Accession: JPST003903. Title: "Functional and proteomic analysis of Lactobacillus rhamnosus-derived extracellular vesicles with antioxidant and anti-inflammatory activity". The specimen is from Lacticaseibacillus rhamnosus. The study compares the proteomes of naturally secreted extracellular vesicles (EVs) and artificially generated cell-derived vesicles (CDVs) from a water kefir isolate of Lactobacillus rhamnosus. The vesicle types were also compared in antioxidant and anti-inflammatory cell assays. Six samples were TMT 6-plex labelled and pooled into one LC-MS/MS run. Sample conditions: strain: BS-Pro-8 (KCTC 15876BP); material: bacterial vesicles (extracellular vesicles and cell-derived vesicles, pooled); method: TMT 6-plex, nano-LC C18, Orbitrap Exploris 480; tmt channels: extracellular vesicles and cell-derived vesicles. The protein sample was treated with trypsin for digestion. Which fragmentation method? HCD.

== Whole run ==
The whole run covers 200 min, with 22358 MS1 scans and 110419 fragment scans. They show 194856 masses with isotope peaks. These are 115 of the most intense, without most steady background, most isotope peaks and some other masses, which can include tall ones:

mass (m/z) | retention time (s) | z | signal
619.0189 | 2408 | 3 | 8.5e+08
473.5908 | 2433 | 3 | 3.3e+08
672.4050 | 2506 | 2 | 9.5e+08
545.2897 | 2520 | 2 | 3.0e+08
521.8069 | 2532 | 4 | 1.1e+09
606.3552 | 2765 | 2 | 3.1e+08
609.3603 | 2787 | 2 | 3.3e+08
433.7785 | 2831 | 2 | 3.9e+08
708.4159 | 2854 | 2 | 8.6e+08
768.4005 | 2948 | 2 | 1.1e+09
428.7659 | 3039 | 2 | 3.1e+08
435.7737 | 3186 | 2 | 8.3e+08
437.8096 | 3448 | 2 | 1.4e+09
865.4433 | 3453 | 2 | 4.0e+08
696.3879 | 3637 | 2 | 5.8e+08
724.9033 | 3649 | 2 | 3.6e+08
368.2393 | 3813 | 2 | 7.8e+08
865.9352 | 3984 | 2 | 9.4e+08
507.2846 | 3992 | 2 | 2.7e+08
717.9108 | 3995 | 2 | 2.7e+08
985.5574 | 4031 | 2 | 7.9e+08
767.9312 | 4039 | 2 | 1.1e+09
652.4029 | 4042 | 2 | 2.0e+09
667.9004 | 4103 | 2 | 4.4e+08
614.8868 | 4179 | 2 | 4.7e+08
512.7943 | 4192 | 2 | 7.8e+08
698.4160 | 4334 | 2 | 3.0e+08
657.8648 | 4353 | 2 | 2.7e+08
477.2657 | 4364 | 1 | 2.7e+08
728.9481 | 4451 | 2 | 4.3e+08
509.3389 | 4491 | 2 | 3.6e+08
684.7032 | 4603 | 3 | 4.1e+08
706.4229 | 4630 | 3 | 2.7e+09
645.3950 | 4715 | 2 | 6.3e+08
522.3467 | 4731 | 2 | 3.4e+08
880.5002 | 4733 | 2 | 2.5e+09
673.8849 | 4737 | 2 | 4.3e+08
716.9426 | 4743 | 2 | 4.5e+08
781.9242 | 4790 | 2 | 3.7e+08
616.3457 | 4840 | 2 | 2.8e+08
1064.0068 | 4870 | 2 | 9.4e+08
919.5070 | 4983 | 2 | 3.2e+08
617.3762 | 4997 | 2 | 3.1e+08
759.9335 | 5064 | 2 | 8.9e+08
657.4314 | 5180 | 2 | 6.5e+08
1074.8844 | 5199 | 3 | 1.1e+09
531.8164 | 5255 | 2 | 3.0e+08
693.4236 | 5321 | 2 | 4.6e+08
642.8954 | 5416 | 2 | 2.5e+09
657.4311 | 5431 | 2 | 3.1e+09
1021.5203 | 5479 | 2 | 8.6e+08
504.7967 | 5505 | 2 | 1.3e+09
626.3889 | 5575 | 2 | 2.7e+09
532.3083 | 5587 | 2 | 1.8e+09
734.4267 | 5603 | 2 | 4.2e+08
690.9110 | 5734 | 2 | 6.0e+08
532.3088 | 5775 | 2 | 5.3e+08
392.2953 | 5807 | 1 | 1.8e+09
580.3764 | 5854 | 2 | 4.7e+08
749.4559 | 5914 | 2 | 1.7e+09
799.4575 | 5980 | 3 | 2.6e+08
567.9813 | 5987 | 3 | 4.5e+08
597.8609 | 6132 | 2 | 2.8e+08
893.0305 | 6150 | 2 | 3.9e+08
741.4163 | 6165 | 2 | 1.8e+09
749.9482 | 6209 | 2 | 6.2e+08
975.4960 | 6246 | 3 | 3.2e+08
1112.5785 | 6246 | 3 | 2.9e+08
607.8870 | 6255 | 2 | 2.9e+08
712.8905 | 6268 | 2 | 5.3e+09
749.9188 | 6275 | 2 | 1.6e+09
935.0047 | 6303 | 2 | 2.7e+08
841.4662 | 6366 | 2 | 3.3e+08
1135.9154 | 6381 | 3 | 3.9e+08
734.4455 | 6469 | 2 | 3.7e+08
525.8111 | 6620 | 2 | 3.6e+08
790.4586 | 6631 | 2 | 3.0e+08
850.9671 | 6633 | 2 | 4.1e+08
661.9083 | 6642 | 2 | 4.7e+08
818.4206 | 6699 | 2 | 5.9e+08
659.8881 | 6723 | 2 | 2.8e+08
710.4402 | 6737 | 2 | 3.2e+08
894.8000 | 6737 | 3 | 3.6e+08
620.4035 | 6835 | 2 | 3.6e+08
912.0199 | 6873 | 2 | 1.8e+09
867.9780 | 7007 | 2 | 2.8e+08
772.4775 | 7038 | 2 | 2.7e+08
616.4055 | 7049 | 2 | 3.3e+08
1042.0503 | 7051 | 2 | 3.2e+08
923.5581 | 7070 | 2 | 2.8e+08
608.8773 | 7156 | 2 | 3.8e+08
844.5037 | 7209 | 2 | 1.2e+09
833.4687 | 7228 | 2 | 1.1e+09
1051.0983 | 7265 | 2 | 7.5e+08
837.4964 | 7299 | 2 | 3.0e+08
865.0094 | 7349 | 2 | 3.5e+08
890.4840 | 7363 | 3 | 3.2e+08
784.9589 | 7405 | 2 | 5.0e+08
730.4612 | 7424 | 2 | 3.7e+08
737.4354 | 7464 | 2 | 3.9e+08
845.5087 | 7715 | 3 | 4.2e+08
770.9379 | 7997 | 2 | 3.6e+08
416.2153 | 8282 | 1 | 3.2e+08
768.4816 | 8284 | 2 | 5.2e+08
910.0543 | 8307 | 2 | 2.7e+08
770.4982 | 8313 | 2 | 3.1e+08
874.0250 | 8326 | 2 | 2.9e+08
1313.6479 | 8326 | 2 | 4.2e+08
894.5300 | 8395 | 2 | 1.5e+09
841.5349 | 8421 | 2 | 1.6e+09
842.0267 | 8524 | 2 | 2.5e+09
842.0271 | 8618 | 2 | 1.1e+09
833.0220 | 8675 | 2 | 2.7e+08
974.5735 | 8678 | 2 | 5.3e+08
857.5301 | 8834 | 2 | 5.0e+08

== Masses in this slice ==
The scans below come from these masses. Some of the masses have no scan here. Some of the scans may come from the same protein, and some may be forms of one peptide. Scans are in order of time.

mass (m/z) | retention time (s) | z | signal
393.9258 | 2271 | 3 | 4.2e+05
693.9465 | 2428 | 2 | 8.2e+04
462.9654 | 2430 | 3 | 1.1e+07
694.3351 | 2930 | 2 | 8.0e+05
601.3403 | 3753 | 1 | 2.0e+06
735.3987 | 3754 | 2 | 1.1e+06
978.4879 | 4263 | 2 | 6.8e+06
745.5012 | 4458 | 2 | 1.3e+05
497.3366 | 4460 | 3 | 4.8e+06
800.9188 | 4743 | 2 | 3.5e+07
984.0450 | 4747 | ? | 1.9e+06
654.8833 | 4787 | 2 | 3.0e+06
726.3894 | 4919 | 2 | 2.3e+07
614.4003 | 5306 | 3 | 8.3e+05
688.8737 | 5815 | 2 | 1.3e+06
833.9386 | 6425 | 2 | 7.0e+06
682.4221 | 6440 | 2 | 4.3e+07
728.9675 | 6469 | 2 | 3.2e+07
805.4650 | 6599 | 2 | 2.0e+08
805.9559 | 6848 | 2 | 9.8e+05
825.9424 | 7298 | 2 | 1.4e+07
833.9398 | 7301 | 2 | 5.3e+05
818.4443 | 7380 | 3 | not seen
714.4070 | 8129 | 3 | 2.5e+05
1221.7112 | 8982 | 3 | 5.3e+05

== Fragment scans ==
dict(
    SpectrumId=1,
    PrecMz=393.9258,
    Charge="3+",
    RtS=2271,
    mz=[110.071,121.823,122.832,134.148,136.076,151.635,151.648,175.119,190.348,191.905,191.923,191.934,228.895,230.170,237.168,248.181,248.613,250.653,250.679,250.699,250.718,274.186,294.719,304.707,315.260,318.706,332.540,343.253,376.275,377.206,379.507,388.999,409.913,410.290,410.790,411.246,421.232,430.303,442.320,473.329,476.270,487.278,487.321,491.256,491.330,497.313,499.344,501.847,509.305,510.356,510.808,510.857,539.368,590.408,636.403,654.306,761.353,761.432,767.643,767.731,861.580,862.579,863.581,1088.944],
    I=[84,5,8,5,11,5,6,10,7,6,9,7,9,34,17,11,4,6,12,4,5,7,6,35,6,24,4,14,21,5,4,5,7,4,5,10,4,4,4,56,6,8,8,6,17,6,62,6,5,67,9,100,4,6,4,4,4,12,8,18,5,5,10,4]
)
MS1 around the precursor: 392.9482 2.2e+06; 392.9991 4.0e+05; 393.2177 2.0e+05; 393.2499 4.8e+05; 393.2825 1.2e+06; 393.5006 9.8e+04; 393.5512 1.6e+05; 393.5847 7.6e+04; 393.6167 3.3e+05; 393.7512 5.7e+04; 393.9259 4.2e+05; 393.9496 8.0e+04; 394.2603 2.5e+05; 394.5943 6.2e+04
Interpretation: (tmt)-IVGHAPK(tmt)
Estimated confidence: 85%
Peak labels: {"376.275": "y1", "473.329": "y2", "237.168": "y2^2+", "343.253": "b1", "442.320": "b2", "499.344": "b3", "636.403": "b4", "318.706": "b4^2+", "315.260": "a1", "110.071": "H immonium", "230.170": "intact tag"}

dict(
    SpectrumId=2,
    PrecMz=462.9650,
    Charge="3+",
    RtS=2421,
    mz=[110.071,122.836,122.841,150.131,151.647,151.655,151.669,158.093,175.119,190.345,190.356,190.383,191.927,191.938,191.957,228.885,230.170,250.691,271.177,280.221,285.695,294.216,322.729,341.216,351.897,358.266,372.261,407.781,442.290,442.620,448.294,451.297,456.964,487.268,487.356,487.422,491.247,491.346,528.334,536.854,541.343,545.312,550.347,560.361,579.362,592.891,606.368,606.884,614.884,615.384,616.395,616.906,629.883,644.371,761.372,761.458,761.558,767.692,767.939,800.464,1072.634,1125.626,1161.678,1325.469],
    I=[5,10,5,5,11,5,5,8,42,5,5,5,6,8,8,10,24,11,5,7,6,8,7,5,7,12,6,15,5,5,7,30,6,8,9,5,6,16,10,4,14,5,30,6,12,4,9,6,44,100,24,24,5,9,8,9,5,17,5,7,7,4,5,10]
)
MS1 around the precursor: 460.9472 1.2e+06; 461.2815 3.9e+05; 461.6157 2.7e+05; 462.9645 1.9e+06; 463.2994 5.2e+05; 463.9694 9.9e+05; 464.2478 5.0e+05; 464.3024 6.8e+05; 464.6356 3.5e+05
Interpretation: (tmt)-K(tmt)GVASPTIR
Estimated confidence: 99%
Peak labels: {"175.119": "y1", "644.371": "y6", "800.464": "y8", "294.216": "b1^2+", "322.729": "b2^2+", "372.261": "b3^2+", "407.781": "b4^2+", "451.297": "b5^2+", "550.347": "b7^2+", "606.884": "b8^2+", "158.093": "y1-17", "271.177": "y2-17", "442.290": "b5-18^2+", "541.343": "b7-18^2+", "456.964": "precursor-18^3+", "230.170": "intact tag"}

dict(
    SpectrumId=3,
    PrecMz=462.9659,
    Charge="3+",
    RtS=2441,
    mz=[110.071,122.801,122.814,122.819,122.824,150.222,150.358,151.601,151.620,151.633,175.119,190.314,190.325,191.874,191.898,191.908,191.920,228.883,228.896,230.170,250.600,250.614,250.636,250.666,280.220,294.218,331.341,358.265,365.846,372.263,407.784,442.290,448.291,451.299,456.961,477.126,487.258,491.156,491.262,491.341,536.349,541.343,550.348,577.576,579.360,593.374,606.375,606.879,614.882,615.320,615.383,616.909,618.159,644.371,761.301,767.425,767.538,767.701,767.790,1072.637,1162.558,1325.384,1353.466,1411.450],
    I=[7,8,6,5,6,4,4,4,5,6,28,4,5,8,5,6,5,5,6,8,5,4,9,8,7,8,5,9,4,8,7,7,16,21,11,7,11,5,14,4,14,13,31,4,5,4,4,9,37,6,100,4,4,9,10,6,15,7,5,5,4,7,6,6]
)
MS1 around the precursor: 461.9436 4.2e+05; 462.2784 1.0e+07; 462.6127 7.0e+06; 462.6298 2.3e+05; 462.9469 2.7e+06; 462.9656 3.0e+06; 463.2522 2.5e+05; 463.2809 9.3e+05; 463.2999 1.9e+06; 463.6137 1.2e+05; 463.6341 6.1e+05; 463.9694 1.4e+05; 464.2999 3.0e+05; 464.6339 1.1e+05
Same precursor as scan 2 and at about the same time. Shared peaks include that scan's b1^2+, b3^2+, b4^2+, b5^2+, b7^2+, y1 and y6.
Interpretation: (tmt)-K(tmt)GVASPTIR
Estimated confidence: 98%
Peak labels: {"175.119": "y1", "644.371": "y6", "294.218": "b1^2+", "372.263": "b3^2+", "407.784": "b4^2+", "451.299": "b5^2+", "550.348": "b7^2+", "442.290": "b5-18^2+", "541.343": "b7-18^2+", "456.961": "precursor-18^3+", "230.170": "intact tag"}

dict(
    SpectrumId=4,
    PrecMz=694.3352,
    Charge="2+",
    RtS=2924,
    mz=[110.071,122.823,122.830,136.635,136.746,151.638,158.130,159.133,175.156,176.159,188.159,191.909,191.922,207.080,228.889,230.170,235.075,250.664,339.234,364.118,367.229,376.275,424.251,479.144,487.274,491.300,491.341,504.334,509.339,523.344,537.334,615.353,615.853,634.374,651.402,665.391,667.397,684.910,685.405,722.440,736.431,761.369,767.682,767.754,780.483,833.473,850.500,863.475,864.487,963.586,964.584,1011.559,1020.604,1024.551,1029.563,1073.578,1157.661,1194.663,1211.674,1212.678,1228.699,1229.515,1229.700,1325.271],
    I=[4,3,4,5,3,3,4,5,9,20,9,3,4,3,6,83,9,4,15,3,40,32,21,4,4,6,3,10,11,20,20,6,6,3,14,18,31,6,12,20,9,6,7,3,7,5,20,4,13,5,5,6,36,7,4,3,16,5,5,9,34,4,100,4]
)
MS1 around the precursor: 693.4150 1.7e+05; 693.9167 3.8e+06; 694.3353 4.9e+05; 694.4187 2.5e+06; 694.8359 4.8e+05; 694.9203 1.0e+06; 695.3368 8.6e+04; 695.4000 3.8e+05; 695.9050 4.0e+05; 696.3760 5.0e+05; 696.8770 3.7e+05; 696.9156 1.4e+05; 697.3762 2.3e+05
Interpretation: M(ox)SEDEIYQK(tmt)
Estimated confidence: 90%
Peak labels: {"376.275": "y1", "504.334": "y2", "667.397": "y3", "780.483": "y4", "1024.551": "y6", "235.075": "b2", "364.118": "b3", "479.144": "b4", "207.080": "a2", "230.170": "intact tag"}

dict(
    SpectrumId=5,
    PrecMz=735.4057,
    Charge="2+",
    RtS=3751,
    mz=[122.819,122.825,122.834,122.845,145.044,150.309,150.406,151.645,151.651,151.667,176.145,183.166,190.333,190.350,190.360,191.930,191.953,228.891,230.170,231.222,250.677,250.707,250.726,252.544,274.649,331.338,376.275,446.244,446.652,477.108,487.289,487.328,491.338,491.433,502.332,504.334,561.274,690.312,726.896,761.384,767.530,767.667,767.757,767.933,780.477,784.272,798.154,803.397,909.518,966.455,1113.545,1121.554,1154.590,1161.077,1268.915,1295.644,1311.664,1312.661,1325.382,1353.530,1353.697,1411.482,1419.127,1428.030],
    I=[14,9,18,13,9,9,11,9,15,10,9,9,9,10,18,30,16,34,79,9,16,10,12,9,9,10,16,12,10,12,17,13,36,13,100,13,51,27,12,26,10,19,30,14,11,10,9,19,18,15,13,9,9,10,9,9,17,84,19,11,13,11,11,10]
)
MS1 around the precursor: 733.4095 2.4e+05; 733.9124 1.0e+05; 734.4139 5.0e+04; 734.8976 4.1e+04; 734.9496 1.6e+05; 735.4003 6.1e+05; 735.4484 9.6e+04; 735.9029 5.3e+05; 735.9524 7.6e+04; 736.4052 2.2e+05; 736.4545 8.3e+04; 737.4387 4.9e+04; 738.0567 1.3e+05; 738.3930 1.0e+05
Against scan 4, this peptide measures about 82.14 Da heavier. Recurring here: scan 4's y1, y2 and y4. Moved by the same mass: scan 4's b4 to 561.274 (b3 here).
Interpretation: (tmt)-SEDEIYQK(tmt)
Estimated confidence: 90%
Peak labels: {"376.275": "y1", "504.334": "y2", "780.477": "y4", "909.518": "y5", "446.244": "b2", "561.274": "b3", "690.312": "b4", "803.397": "b5", "966.455": "b6", "230.170": "intact tag"}

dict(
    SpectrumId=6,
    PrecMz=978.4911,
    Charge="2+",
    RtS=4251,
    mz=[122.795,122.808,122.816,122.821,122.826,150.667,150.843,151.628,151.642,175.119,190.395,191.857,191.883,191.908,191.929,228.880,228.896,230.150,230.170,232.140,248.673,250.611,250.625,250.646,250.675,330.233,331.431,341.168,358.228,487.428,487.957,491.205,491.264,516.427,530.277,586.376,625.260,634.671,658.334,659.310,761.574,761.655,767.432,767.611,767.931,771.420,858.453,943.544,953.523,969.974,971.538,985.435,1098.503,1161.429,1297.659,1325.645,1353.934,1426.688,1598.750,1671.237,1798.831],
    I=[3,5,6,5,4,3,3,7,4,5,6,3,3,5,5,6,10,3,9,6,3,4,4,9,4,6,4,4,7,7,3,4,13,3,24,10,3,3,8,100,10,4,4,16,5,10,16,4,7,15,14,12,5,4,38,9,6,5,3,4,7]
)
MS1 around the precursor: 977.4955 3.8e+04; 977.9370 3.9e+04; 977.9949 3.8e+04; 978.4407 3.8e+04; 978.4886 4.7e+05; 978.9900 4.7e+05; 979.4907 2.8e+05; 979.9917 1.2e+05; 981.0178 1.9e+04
Interpretation: (tmt)-QGDQISLPNDPSNEGR
Estimated confidence: 99%
Peak labels: {"175.119": "y1", "232.140": "y2", "659.310": "y6", "985.435": "y9", "1426.688": "y13", "1598.750": "y15", "358.228": "b1", "530.277": "b3", "658.334": "b4", "771.420": "b5", "858.453": "b6", "971.538": "b7", "1297.659": "b10", "953.523": "b7-18", "330.233": "a1", "943.544": "a7", "969.974": "precursor-17^2+", "625.260": "int PNDPSN", "230.170": "intact tag"}

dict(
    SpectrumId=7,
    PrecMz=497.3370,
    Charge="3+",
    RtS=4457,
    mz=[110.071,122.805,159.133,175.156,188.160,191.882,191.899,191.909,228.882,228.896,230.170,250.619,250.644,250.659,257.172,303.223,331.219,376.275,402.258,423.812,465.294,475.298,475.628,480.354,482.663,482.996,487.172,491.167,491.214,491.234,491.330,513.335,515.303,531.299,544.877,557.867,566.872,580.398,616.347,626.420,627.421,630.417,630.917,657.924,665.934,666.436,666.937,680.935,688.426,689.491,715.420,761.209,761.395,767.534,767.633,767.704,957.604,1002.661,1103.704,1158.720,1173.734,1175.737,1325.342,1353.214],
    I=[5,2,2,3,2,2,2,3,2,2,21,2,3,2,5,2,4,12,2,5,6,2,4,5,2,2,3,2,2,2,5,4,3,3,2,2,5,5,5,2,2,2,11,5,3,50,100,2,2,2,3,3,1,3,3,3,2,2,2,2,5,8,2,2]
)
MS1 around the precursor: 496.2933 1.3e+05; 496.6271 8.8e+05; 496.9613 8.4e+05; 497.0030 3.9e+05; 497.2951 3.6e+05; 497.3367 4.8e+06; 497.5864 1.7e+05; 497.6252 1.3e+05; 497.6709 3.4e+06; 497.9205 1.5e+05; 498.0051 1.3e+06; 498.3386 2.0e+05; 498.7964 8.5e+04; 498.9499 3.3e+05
Interpretation: (tmt)-TAELLK(tmt)K(tmt)
Estimated confidence: 90%
Peak labels: {"376.275": "y1", "423.812": "y3^2+", "480.354": "y4^2+", "544.877": "y5^2+", "580.398": "y6^2+", "331.219": "b1", "402.258": "b2", "531.299": "b3", "557.867": "b6^2+", "303.223": "a1", "491.330": "precursor-18^3+", "230.170": "intact tag"}
Probable co-eluting peptide: (tmt)-IGDTVM(ox)LHK(tmt) (3+, m/z 496.63): y2 513.335, b3 515.303, b4 616.347, y3 626.420, b5 715.420

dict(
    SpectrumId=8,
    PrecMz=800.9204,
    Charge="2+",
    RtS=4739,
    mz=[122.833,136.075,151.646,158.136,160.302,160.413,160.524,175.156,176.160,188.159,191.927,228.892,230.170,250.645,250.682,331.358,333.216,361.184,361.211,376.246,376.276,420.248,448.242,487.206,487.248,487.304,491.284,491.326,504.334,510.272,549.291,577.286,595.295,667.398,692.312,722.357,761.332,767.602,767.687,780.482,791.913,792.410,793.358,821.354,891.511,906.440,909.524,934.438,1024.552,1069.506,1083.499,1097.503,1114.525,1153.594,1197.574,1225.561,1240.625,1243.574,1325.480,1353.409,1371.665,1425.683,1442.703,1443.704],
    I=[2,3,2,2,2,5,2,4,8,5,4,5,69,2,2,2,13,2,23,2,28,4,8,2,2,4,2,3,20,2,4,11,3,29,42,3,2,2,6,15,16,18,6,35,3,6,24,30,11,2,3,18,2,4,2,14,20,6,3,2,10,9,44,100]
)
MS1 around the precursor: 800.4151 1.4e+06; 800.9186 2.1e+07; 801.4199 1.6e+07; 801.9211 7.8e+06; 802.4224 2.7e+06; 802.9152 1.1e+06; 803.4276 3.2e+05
Compared with scan 5, this peptide measures about 131.03 Da heavier. Shared peaks include scan 5's y1, y2, y4 and y5. Shifted by that mass: scan 5's b2 to 577.286 (b3 here), b3 to 692.312 (b4 here), b4 to 821.354 (b5 here), b5 to 934.438 (b6 here), b6 to 1097.503 (b7 here).
Interpretation: (tmt)-MSEDEIYQK(tmt)
Estimated confidence: 99%
Peak labels: {"376.276": "y1", "504.334": "y2", "667.398": "y3", "780.482": "y4", "909.524": "y5", "1024.552": "y6", "1153.594": "y7", "1240.625": "y8", "361.211": "b1", "448.242": "b2", "577.286": "b3", "692.312": "b4", "821.354": "b5", "934.438": "b6", "1097.503": "b7", "1225.561": "b8", "487.304": "y2-17", "891.511": "y5-18", "333.216": "a1", "420.248": "a2", "549.291": "a3", "793.358": "a5", "906.440": "a6", "1069.506": "a7", "791.913": "precursor-18^2+", "792.410": "precursor-17^2+", "487.206": "int EDEI", "136.075": "Y immonium", "230.170": "intact tag"}

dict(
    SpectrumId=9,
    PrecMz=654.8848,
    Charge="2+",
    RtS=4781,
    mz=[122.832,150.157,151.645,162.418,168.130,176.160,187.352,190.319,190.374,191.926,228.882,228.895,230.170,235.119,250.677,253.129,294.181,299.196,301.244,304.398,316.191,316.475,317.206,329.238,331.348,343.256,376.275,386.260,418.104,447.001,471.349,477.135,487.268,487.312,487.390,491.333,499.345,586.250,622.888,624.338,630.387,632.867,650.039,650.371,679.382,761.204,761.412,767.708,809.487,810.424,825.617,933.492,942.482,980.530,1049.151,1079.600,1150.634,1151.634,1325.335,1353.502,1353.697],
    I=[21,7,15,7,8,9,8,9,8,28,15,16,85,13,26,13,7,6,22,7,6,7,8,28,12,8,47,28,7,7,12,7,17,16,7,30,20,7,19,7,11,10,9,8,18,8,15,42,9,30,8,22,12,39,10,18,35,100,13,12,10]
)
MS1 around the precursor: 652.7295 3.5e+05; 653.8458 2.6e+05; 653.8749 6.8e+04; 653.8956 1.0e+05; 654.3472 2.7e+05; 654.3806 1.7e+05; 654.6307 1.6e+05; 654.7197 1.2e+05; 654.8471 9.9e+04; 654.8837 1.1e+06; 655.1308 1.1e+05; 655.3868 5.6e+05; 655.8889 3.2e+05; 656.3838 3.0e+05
Interpretation: (tmt)-VGIMSTDK(tmt)
Estimated confidence: 95%
Peak labels: {"376.275": "y1", "679.382": "y4", "810.424": "y5", "980.530": "y7", "329.238": "b1", "386.260": "b2", "499.345": "b3", "630.387": "b4", "933.492": "b7", "301.244": "a1", "471.349": "a3", "230.170": "intact tag"}

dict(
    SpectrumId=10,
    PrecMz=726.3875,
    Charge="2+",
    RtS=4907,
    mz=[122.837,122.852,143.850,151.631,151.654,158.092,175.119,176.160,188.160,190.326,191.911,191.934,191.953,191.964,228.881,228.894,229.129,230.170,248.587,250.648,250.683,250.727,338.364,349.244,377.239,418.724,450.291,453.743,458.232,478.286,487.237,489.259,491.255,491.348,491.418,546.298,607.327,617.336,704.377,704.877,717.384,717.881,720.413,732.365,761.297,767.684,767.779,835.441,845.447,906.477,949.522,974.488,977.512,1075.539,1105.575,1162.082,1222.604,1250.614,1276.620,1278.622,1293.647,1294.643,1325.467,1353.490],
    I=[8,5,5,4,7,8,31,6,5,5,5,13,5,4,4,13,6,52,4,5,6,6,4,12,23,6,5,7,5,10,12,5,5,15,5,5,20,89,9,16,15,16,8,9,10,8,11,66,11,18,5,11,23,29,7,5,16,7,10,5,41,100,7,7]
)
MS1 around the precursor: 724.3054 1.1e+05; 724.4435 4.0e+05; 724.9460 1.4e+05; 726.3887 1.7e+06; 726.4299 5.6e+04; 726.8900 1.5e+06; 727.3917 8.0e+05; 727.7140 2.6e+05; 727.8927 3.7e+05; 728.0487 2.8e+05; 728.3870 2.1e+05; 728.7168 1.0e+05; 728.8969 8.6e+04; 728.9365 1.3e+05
Interpretation: (tmt)-FTELDAAQTAR
Estimated confidence: 99%
Peak labels: {"175.119": "y1", "546.298": "y5", "617.336": "y6", "732.365": "y7", "845.447": "y8", "974.488": "y9", "1075.539": "y10", "377.239": "b1", "478.286": "b2", "607.327": "b3", "720.413": "b4", "835.441": "b5", "906.477": "b6", "977.512": "b7", "1105.575": "b8", "158.092": "y1-17", "229.129": "y2-17", "458.232": "y4-17", "349.244": "a1", "450.291": "a2", "949.522": "a7", "717.384": "precursor-18^2+", "717.881": "precursor-17^2+", "230.170": "intact tag"}

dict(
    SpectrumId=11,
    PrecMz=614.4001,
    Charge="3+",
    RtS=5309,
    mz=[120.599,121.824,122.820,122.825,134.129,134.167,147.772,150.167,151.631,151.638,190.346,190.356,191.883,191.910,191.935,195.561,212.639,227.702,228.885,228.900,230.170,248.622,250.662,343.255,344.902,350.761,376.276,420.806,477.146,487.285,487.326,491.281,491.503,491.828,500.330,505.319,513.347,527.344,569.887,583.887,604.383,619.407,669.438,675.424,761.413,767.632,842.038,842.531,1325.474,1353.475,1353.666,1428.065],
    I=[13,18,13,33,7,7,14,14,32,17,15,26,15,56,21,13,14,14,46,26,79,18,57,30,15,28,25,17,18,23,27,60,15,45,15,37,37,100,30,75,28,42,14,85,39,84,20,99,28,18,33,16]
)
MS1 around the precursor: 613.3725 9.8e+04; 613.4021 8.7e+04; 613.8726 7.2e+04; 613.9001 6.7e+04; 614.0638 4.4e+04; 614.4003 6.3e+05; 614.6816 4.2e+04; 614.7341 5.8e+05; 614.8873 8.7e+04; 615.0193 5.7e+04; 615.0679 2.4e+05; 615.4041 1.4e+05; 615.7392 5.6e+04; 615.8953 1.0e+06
Interpretation: (tmt)-LK(tmt)PANAIAVEK(tmt)
Estimated confidence: 99%
Peak labels: {"376.276": "y1", "505.319": "y2", "604.383": "y3", "675.424": "y4", "343.255": "b1", "350.761": "b2^2+", "491.828": "b5^2+", "527.344": "b6^2+", "583.887": "b7^2+", "619.407": "b8^2+", "230.170": "intact tag"}

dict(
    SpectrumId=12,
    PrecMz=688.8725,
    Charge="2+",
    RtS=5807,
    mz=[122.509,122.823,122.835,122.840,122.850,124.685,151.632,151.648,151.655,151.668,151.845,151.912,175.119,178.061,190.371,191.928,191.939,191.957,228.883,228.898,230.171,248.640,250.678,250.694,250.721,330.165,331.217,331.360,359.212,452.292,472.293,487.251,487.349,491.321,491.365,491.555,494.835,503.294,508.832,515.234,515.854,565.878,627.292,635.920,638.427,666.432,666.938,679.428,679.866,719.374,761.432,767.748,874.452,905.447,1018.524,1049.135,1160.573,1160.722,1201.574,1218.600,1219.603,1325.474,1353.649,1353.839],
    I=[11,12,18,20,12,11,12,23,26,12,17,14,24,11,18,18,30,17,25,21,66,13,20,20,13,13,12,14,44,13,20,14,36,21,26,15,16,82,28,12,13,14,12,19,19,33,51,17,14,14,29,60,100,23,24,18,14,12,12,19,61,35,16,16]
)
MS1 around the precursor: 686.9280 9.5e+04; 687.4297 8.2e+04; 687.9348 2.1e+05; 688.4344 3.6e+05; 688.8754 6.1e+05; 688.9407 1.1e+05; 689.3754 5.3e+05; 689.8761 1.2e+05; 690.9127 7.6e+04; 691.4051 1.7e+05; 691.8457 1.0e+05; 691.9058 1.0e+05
Interpretation: (tmt)-EIWTDIQSR
Estimated confidence: 98%
Peak labels: {"175.119": "y1", "503.294": "y4", "719.374": "y6", "905.447": "y7", "1018.524": "y8", "359.212": "b1", "472.293": "b2", "874.452": "b5", "331.217": "a1", "679.866": "precursor-18^2+", "330.165": "int TDI", "230.171": "intact tag"}

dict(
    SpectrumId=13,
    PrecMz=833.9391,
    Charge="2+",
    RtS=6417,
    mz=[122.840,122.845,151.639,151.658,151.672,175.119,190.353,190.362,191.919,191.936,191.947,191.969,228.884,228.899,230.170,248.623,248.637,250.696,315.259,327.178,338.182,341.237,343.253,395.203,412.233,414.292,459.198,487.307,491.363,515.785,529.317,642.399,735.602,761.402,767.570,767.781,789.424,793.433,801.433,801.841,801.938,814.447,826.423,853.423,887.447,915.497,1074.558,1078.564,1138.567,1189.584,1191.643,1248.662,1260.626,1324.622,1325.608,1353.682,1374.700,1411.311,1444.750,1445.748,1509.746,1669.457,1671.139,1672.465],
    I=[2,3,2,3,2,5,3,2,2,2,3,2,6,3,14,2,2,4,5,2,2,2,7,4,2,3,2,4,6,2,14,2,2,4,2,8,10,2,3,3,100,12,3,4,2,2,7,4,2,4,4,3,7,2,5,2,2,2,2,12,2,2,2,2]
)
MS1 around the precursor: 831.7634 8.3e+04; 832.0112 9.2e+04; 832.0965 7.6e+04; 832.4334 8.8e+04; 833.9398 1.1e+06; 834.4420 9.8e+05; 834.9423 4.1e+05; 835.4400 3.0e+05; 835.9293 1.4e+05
Interpretation: (tmt)-IADIGDTYIGPM(ox)R
Estimated confidence: 99%
Peak labels: {"175.119": "y1", "853.423": "y7", "1138.567": "y10", "1324.622": "y12", "343.253": "b1", "414.292": "b2", "529.317": "b3", "642.399": "b4", "814.447": "b6", "915.497": "b7", "1078.564": "b8", "1191.643": "b9", "1248.662": "b10", "412.233": "y4-64", "459.198": "y4-17", "789.424": "y7-64", "1074.558": "y10-64", "1189.584": "y11-64", "1260.626": "y12-64", "315.259": "a1", "801.938": "precursor-64^2+", "230.170": "intact tag"}

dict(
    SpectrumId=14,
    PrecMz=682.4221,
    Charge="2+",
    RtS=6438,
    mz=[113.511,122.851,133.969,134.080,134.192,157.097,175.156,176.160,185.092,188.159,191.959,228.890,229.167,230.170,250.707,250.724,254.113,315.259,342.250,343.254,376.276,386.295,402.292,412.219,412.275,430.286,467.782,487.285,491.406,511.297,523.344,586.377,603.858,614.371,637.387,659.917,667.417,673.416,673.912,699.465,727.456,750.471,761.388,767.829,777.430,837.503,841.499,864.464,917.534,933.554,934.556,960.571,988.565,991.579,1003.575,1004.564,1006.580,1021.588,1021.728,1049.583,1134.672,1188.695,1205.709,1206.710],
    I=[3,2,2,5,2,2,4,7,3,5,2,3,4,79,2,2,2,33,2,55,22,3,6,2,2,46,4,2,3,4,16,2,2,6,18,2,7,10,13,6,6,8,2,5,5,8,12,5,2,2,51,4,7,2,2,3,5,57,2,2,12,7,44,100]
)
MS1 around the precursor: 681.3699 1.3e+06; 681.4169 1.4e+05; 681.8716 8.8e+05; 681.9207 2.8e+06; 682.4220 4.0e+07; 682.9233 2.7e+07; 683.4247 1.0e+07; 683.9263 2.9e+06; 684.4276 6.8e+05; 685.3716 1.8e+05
Interpretation: (tmt)-ISPSLNFK(tmt)
Estimated confidence: 99%
Peak labels: {"376.276": "y1", "523.344": "y2", "637.387": "y3", "750.471": "y4", "837.503": "y5", "934.556": "y6", "467.782": "y6^2+", "1021.588": "y7", "511.297": "y7^2+", "343.254": "b1", "430.286": "b2", "614.371": "b4", "727.456": "b5", "841.499": "b6", "988.565": "b7", "917.534": "y6-17", "1003.575": "y7-18", "1004.564": "y7-17", "412.275": "b2-18", "315.259": "a1", "402.292": "a2", "586.377": "a4", "699.465": "a5", "960.571": "a7", "673.416": "precursor-18^2+", "673.912": "precursor-17^2+", "157.097": "int SP-28", "185.092": "int SP", "412.219": "int PSLN", "230.170": "intact tag"}

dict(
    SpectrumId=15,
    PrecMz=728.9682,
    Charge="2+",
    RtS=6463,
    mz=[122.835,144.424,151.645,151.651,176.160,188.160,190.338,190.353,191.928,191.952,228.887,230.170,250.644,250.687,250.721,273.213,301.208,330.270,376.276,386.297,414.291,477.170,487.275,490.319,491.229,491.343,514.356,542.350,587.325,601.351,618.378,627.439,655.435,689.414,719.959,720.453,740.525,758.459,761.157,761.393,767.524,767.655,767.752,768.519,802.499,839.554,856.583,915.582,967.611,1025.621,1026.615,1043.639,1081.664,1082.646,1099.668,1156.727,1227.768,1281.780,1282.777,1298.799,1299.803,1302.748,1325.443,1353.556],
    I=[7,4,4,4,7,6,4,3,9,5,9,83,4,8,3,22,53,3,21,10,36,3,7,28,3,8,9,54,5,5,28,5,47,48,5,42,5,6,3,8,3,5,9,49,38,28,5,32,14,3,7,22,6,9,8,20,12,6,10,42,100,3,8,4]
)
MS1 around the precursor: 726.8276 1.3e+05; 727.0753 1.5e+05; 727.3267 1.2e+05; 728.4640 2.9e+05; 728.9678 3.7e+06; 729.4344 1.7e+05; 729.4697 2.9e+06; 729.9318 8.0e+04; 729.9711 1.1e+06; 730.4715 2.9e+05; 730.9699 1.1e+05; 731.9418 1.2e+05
Interpretation: (tmt)-ALQLLAQNK(tmt)
Estimated confidence: 99%
Peak labels: {"376.276": "y1", "490.319": "y2", "618.378": "y3", "689.414": "y4", "802.499": "y5", "915.582": "y6", "1043.639": "y7", "1156.727": "y8", "301.208": "b1", "414.291": "b2", "542.350": "b3", "655.435": "b4", "768.519": "b5", "839.554": "b6", "967.611": "b7", "1081.664": "b8", "601.351": "y3-17", "1026.615": "y7-17", "273.213": "a1", "386.297": "a2", "514.356": "a3", "627.439": "a4", "740.525": "a5", "719.959": "precursor-18^2+", "720.453": "precursor-17^2+", "230.170": "intact tag"}

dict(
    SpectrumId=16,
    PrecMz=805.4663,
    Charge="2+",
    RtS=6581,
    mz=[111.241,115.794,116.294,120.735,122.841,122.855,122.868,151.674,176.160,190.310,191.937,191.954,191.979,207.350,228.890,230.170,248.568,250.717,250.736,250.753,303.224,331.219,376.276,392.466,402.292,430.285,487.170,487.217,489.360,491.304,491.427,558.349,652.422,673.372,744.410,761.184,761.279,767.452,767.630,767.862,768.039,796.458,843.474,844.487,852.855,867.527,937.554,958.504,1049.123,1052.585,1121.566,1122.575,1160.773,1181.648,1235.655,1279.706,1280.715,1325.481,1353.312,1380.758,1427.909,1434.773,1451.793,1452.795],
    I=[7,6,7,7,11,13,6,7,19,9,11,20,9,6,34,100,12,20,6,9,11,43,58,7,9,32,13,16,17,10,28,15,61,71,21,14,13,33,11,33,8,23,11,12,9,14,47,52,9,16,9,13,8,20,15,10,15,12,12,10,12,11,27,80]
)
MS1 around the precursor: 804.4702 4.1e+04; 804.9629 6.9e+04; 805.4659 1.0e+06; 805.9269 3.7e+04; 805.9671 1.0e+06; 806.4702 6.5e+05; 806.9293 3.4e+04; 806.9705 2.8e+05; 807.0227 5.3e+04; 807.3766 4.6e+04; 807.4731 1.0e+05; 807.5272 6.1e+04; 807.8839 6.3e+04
Interpretation: (tmt)-TVQDAVDYIK(tmt)
Estimated confidence: 99%
Peak labels: {"376.276": "y1", "489.360": "y2", "652.422": "y3", "767.452": "y4", "937.554": "y6", "1052.585": "y7", "1279.706": "y9", "331.219": "b1", "430.285": "b2", "558.349": "b3", "673.372": "b4", "744.410": "b5", "843.474": "b6", "958.504": "b7", "1121.566": "b8", "303.224": "a1", "402.292": "a2", "796.458": "precursor-18^2+", "230.170": "intact tag"}

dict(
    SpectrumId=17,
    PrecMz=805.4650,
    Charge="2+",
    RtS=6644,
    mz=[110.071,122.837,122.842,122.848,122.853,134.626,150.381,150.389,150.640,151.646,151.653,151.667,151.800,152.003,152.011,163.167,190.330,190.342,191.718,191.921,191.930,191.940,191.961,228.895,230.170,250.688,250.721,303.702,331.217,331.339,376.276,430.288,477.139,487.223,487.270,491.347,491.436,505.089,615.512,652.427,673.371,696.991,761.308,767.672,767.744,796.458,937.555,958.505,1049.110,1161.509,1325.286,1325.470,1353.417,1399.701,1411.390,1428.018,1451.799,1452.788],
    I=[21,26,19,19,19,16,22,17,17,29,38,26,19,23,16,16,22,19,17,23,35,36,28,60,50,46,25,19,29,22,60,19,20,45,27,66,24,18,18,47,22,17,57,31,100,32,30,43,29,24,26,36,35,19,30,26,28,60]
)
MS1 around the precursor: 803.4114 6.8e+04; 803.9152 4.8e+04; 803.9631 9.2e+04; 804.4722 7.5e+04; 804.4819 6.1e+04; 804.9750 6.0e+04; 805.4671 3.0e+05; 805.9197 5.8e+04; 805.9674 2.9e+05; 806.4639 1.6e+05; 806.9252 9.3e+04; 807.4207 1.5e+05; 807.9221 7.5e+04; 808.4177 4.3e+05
Same precursor as scan 16. The peaks in common include that scan's b1, b2, b4, b7, y1, y3 and y6.
Interpretation: (tmt)-TVQDAVDYIK(tmt)
Estimated confidence: 95%
Peak labels: {"376.276": "y1", "652.427": "y3", "937.555": "y6", "331.217": "b1", "430.288": "b2", "673.371": "b4", "958.505": "b7", "796.458": "precursor-18^2+", "230.170": "intact tag"}

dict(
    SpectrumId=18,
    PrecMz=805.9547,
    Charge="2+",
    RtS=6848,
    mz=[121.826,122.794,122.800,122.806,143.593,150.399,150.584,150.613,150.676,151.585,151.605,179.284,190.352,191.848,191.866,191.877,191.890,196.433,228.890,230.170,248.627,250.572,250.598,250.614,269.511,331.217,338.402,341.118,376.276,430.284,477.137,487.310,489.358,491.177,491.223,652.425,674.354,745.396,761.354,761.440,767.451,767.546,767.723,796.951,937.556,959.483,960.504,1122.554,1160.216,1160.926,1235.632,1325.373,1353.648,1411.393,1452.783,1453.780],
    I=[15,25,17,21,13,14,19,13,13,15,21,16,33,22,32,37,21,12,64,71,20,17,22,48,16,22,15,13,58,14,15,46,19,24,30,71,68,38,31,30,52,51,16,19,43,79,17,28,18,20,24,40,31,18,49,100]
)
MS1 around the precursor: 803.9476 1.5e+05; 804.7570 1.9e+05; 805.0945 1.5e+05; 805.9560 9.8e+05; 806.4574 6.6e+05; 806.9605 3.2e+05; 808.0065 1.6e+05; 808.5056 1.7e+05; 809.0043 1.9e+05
Compared with scan 16, the neutral mass is about 0.98 Da heavier. Recurring here: scan 16's b1, b2, y1, y2, y3, y4 and y6. Moved by the same mass: that scan's b4 to 674.354, b5 to 745.396, b7 to 959.483, b8 to 1122.554.
Interpretation: (tmt)-TVQ(deam)DAVDYIK(tmt)
Estimated confidence: 95%
Peak labels: {"376.276": "y1", "489.358": "y2", "652.425": "y3", "767.451": "y4", "937.556": "y6", "331.217": "b1", "430.284": "b2", "674.354": "b4", "745.396": "b5", "959.483": "b7", "1122.554": "b8", "1235.632": "b9", "796.951": "precursor-18^2+", "230.170": "intact tag"}

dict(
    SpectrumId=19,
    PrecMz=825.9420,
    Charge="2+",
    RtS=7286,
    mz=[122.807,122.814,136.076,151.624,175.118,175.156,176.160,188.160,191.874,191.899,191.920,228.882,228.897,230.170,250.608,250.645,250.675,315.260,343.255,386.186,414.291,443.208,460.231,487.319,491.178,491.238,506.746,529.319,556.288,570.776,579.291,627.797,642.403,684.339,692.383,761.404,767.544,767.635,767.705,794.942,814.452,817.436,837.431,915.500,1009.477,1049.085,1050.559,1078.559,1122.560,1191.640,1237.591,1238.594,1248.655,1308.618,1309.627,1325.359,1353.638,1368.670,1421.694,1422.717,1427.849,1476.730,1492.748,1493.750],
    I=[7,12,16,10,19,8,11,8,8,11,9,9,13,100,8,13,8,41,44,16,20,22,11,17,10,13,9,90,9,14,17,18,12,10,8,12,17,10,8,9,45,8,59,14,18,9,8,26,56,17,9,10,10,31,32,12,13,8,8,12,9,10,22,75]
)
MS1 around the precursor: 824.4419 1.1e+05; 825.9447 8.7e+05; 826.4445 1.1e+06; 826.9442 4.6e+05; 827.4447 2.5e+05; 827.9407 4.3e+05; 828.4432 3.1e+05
Compared with scan 13, the neutral mass is about 15.99 Da lighter. Recurring here: scan 13's b3, b4, b6, b7, b8, b9, b10 and y1. Moved by the same mass: scan 13's y7 to 837.431, y10 to 1122.560, y12 to 1308.618.
Interpretation: (tmt)-IADIGDTYIGPMR
Estimated confidence: 99%
Peak labels: {"175.118": "y1", "460.231": "y4", "837.431": "y7", "1009.477": "y9", "1122.560": "y10", "1237.591": "y11", "1308.618": "y12", "343.255": "b1", "414.291": "b2", "529.319": "b3", "642.403": "b4", "814.452": "b6", "915.500": "b7", "1078.559": "b8", "1191.640": "b9", "1248.655": "b10", "386.186": "y3-17", "443.208": "y4-17", "556.288": "y5-17", "315.260": "a1", "817.436": "precursor-17^2+", "136.076": "Y immonium", "230.170": "intact tag", "1238.594": "y11 13C", "1309.627": "y12 13C"}

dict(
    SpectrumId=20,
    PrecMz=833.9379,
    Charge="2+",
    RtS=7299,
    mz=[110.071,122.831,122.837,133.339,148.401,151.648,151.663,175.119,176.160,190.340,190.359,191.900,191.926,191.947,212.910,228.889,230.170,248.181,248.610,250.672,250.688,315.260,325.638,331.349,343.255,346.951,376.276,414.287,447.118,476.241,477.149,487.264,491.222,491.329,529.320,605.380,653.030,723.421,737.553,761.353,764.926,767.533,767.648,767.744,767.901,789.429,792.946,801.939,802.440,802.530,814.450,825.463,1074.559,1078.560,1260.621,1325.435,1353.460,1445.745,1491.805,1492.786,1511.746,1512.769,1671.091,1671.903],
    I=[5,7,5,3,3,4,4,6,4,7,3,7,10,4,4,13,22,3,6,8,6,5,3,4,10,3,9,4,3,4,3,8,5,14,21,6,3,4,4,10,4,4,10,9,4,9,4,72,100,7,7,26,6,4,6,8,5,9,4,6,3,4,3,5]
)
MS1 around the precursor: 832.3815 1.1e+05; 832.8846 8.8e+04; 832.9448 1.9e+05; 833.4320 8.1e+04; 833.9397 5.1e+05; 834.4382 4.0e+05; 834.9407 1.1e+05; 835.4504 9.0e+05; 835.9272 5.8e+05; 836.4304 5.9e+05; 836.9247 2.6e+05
Same precursor as scan 13, but 15 min later. Recurring here: scan 13's b1, b2, b3, b6, b8 and y1.
Interpretation: (tmt)-IADIGDTYIGPM(ox)R
Estimated confidence: 90%
Peak labels: {"175.119": "y1", "343.255": "b1", "414.287": "b2", "529.320": "b3", "814.450": "b6", "1078.560": "b8", "789.429": "y7-64", "1074.559": "y10-64", "1260.621": "y12-64", "315.260": "a1", "801.939": "precursor-64^2+", "230.170": "intact tag", "802.440": "precursor-64^2+ 13C"}

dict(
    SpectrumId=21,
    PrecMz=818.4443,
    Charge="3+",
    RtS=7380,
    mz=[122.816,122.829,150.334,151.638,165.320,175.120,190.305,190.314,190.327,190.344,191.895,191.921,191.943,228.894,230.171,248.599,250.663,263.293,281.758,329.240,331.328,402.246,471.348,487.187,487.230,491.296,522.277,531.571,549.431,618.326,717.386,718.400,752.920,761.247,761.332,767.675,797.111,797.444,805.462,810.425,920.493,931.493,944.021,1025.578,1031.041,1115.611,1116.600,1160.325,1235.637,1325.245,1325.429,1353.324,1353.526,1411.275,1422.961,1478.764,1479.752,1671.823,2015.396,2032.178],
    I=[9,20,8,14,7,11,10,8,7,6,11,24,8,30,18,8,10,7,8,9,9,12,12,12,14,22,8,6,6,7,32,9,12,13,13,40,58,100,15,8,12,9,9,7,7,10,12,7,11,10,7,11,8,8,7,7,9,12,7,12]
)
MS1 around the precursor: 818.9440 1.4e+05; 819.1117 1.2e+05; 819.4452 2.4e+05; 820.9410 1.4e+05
Interpretation: (tmt)-VGIM(ox)STDK(tmt)EIWTDIQSR
Estimated confidence: 70%
Peak labels: {"175.120": "y1", "618.326": "y5", "752.920": "y10^2+", "810.425": "y11^2+", "329.240": "b1", "718.400": "b9^2+", "471.348": "a3", "797.111": "precursor-64^3+", "230.171": "intact tag", "797.444": "precursor-64^3+ 13C"}

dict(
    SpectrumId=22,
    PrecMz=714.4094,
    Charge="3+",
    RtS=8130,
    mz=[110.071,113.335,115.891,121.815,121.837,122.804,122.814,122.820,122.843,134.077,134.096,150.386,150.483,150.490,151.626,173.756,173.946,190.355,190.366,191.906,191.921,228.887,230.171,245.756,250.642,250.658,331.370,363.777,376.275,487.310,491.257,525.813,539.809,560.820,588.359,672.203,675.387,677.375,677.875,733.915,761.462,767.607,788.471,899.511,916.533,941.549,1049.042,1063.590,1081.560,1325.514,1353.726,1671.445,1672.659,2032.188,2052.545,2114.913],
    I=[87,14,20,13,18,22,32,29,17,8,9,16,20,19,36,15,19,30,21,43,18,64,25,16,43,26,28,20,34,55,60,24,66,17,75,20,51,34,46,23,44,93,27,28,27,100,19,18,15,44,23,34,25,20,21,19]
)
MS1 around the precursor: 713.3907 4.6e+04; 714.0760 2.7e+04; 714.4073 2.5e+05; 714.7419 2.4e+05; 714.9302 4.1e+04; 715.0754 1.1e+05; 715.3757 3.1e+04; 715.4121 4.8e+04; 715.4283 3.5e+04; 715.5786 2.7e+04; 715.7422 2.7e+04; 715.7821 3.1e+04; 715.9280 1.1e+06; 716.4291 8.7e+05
Interpretation: (tmt)-IAGLIQ(deam)DHFQLSPDK(tmt)
Estimated confidence: 90%
Peak labels: {"376.275": "y1", "588.359": "y3", "675.387": "y4", "788.471": "y5", "916.533": "y6", "1063.590": "y7", "941.549": "b7", "539.809": "b8^2+", "1353.726": "b10", "677.375": "b10^2+", "733.915": "b11^2+", "899.511": "y6-17", "110.071": "H immonium", "230.171": "intact tag", "677.875": "b10^2+ 13C"}

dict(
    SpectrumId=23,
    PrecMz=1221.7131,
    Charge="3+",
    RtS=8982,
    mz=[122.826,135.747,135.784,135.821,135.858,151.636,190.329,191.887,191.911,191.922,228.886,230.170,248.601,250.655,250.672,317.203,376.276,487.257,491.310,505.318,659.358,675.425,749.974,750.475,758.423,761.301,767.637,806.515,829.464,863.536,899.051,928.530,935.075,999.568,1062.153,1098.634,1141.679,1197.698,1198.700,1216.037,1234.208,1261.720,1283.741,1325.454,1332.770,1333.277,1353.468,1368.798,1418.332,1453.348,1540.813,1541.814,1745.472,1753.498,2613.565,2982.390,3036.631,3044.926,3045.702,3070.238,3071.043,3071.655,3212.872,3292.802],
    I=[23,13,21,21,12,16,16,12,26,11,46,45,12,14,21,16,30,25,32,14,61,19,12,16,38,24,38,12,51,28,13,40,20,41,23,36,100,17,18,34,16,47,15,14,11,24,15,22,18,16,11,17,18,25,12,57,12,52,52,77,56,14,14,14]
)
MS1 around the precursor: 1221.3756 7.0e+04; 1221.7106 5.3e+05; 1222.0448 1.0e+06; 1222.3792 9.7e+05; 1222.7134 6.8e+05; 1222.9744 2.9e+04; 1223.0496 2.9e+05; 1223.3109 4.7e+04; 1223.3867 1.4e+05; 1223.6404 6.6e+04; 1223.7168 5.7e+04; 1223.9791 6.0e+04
Compared with scan 11, the neutral mass is about 1821.94 Da heavier. Shared peaks include that scan's y1, y2 and y4. Moved by the same mass, divided by the ion's charge: that scan's b2^2+ to 1261.720 (b21^2+ here).
Interpretation: (tmt)-SLNDVAVAVVNNDIAAAANLK(tmt)PANAIAVEK(tmt)
Estimated confidence: 99%
Peak labels: {"376.276": "y1", "505.318": "y2", "675.425": "y4", "1141.679": "y9", "749.974": "y10^2+", "806.515": "y11^2+", "863.536": "y12^2+", "899.051": "y13^2+", "1062.153": "y17^2+", "1332.770": "y22^2+", "1453.348": "y25^2+", "317.203": "b1", "659.358": "b4", "758.423": "b5", "829.464": "b6", "928.530": "b7", "999.568": "b8", "1098.634": "b9", "1197.698": "b10", "1540.813": "b13", "1261.720": "b21^2+", "1216.037": "precursor-17^3+", "230.170": "intact tag", "750.475": "y10^2+ 13C", "1198.700": "b10 13C", "1333.277": "y22^2+ 13C", "1541.814": "b13 13C"}

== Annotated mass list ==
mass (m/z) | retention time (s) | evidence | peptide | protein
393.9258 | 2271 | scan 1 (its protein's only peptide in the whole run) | (tmt)-IVGHAPK(tmt) | Zinc-type alcohol dehydrogenase-like protein (A0AAX0K5L6) (rests on one peptide)
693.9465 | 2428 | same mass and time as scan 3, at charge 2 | (tmt)-K(tmt)GVASPTIR | Lipoprotein (A0A171J9N6)
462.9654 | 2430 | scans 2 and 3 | (tmt)-K(tmt)GVASPTIR | Lipoprotein (A0A171J9N6)
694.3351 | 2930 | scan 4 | M(ox)SEDEIYQK(tmt) | acpP
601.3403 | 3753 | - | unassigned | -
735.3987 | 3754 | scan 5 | (tmt)-SEDEIYQK(tmt) | acpP
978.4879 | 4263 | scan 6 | (tmt)-QGDQISLPNDPSNEGR | Lipoprotein (A0A171J9N6)
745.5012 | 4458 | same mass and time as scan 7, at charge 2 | (tmt)-TAELLK(tmt)K(tmt) | Lipoprotein (A0A171J9N6)
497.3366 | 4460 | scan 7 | (tmt)-TAELLK(tmt)K(tmt) | Lipoprotein (A0A171J9N6)
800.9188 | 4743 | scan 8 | (tmt)-MSEDEIYQK(tmt) | acpP
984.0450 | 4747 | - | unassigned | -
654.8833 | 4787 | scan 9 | (tmt)-VGIMSTDK(tmt) | Lipoprotein (A0A171J9N6)
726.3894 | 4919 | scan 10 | (tmt)-FTELDAAQTAR | Lipoprotein (A0A171J9N6)
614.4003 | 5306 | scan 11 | (tmt)-LK(tmt)PANAIAVEK(tmt) | Lipoprotein (A0A171J9N6)
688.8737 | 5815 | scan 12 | (tmt)-EIWTDIQSR | Lipoprotein (A0A171J9N6)
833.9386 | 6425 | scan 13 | (tmt)-IADIGDTYIGPM(ox)R | Lipoprotein (A0A171J9N6)
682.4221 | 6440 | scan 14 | (tmt)-ISPSLNFK(tmt) | acpP
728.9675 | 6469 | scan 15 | (tmt)-ALQLLAQNK(tmt) | Lipoprotein (A0A171J9N6)
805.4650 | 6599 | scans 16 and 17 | (tmt)-TVQDAVDYIK(tmt) | acpP
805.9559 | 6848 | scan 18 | (tmt)-TVQ(deam)DAVDYIK(tmt) | acpP
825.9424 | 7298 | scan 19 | (tmt)-IADIGDTYIGPMR | Lipoprotein (A0A171J9N6)
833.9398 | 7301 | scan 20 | (tmt)-IADIGDTYIGPM(ox)R | Lipoprotein (A0A171J9N6)
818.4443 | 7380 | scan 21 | (tmt)-VGIM(ox)STDK(tmt)EIWTDIQSR (uncertain) | Lipoprotein (A0A171J9N6), if the peptide is right
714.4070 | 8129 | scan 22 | (tmt)-IAGLIQ(deam)DHFQLSPDK(tmt) | acpP
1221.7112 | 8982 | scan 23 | (tmt)-SLNDVAVAVVNNDIAAAANLK(tmt)PANAIAVEK(tmt) | Lipoprotein (A0A171J9N6)

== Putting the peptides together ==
- Scans 2, 3, 6, 7, 9, 10, 11, 12, 13, 15, 19, 20 and 23: 10 peptides of Lipoprotein (E6L36_08745, A0A171J9N6). These scans cover residues 38-54, 104-116, 130-154, 160-168, 179-219 and 256-262 of its 276 residues. Scan 21 may belong here too.
- Scans 4, 5, 8, 14, 16, 17, 18 and 22: 5 peptides of Acyl carrier protein (acpP, A0A2A5L7A7). These scans cover residues 1-32 and 67-76 of its 80 residues.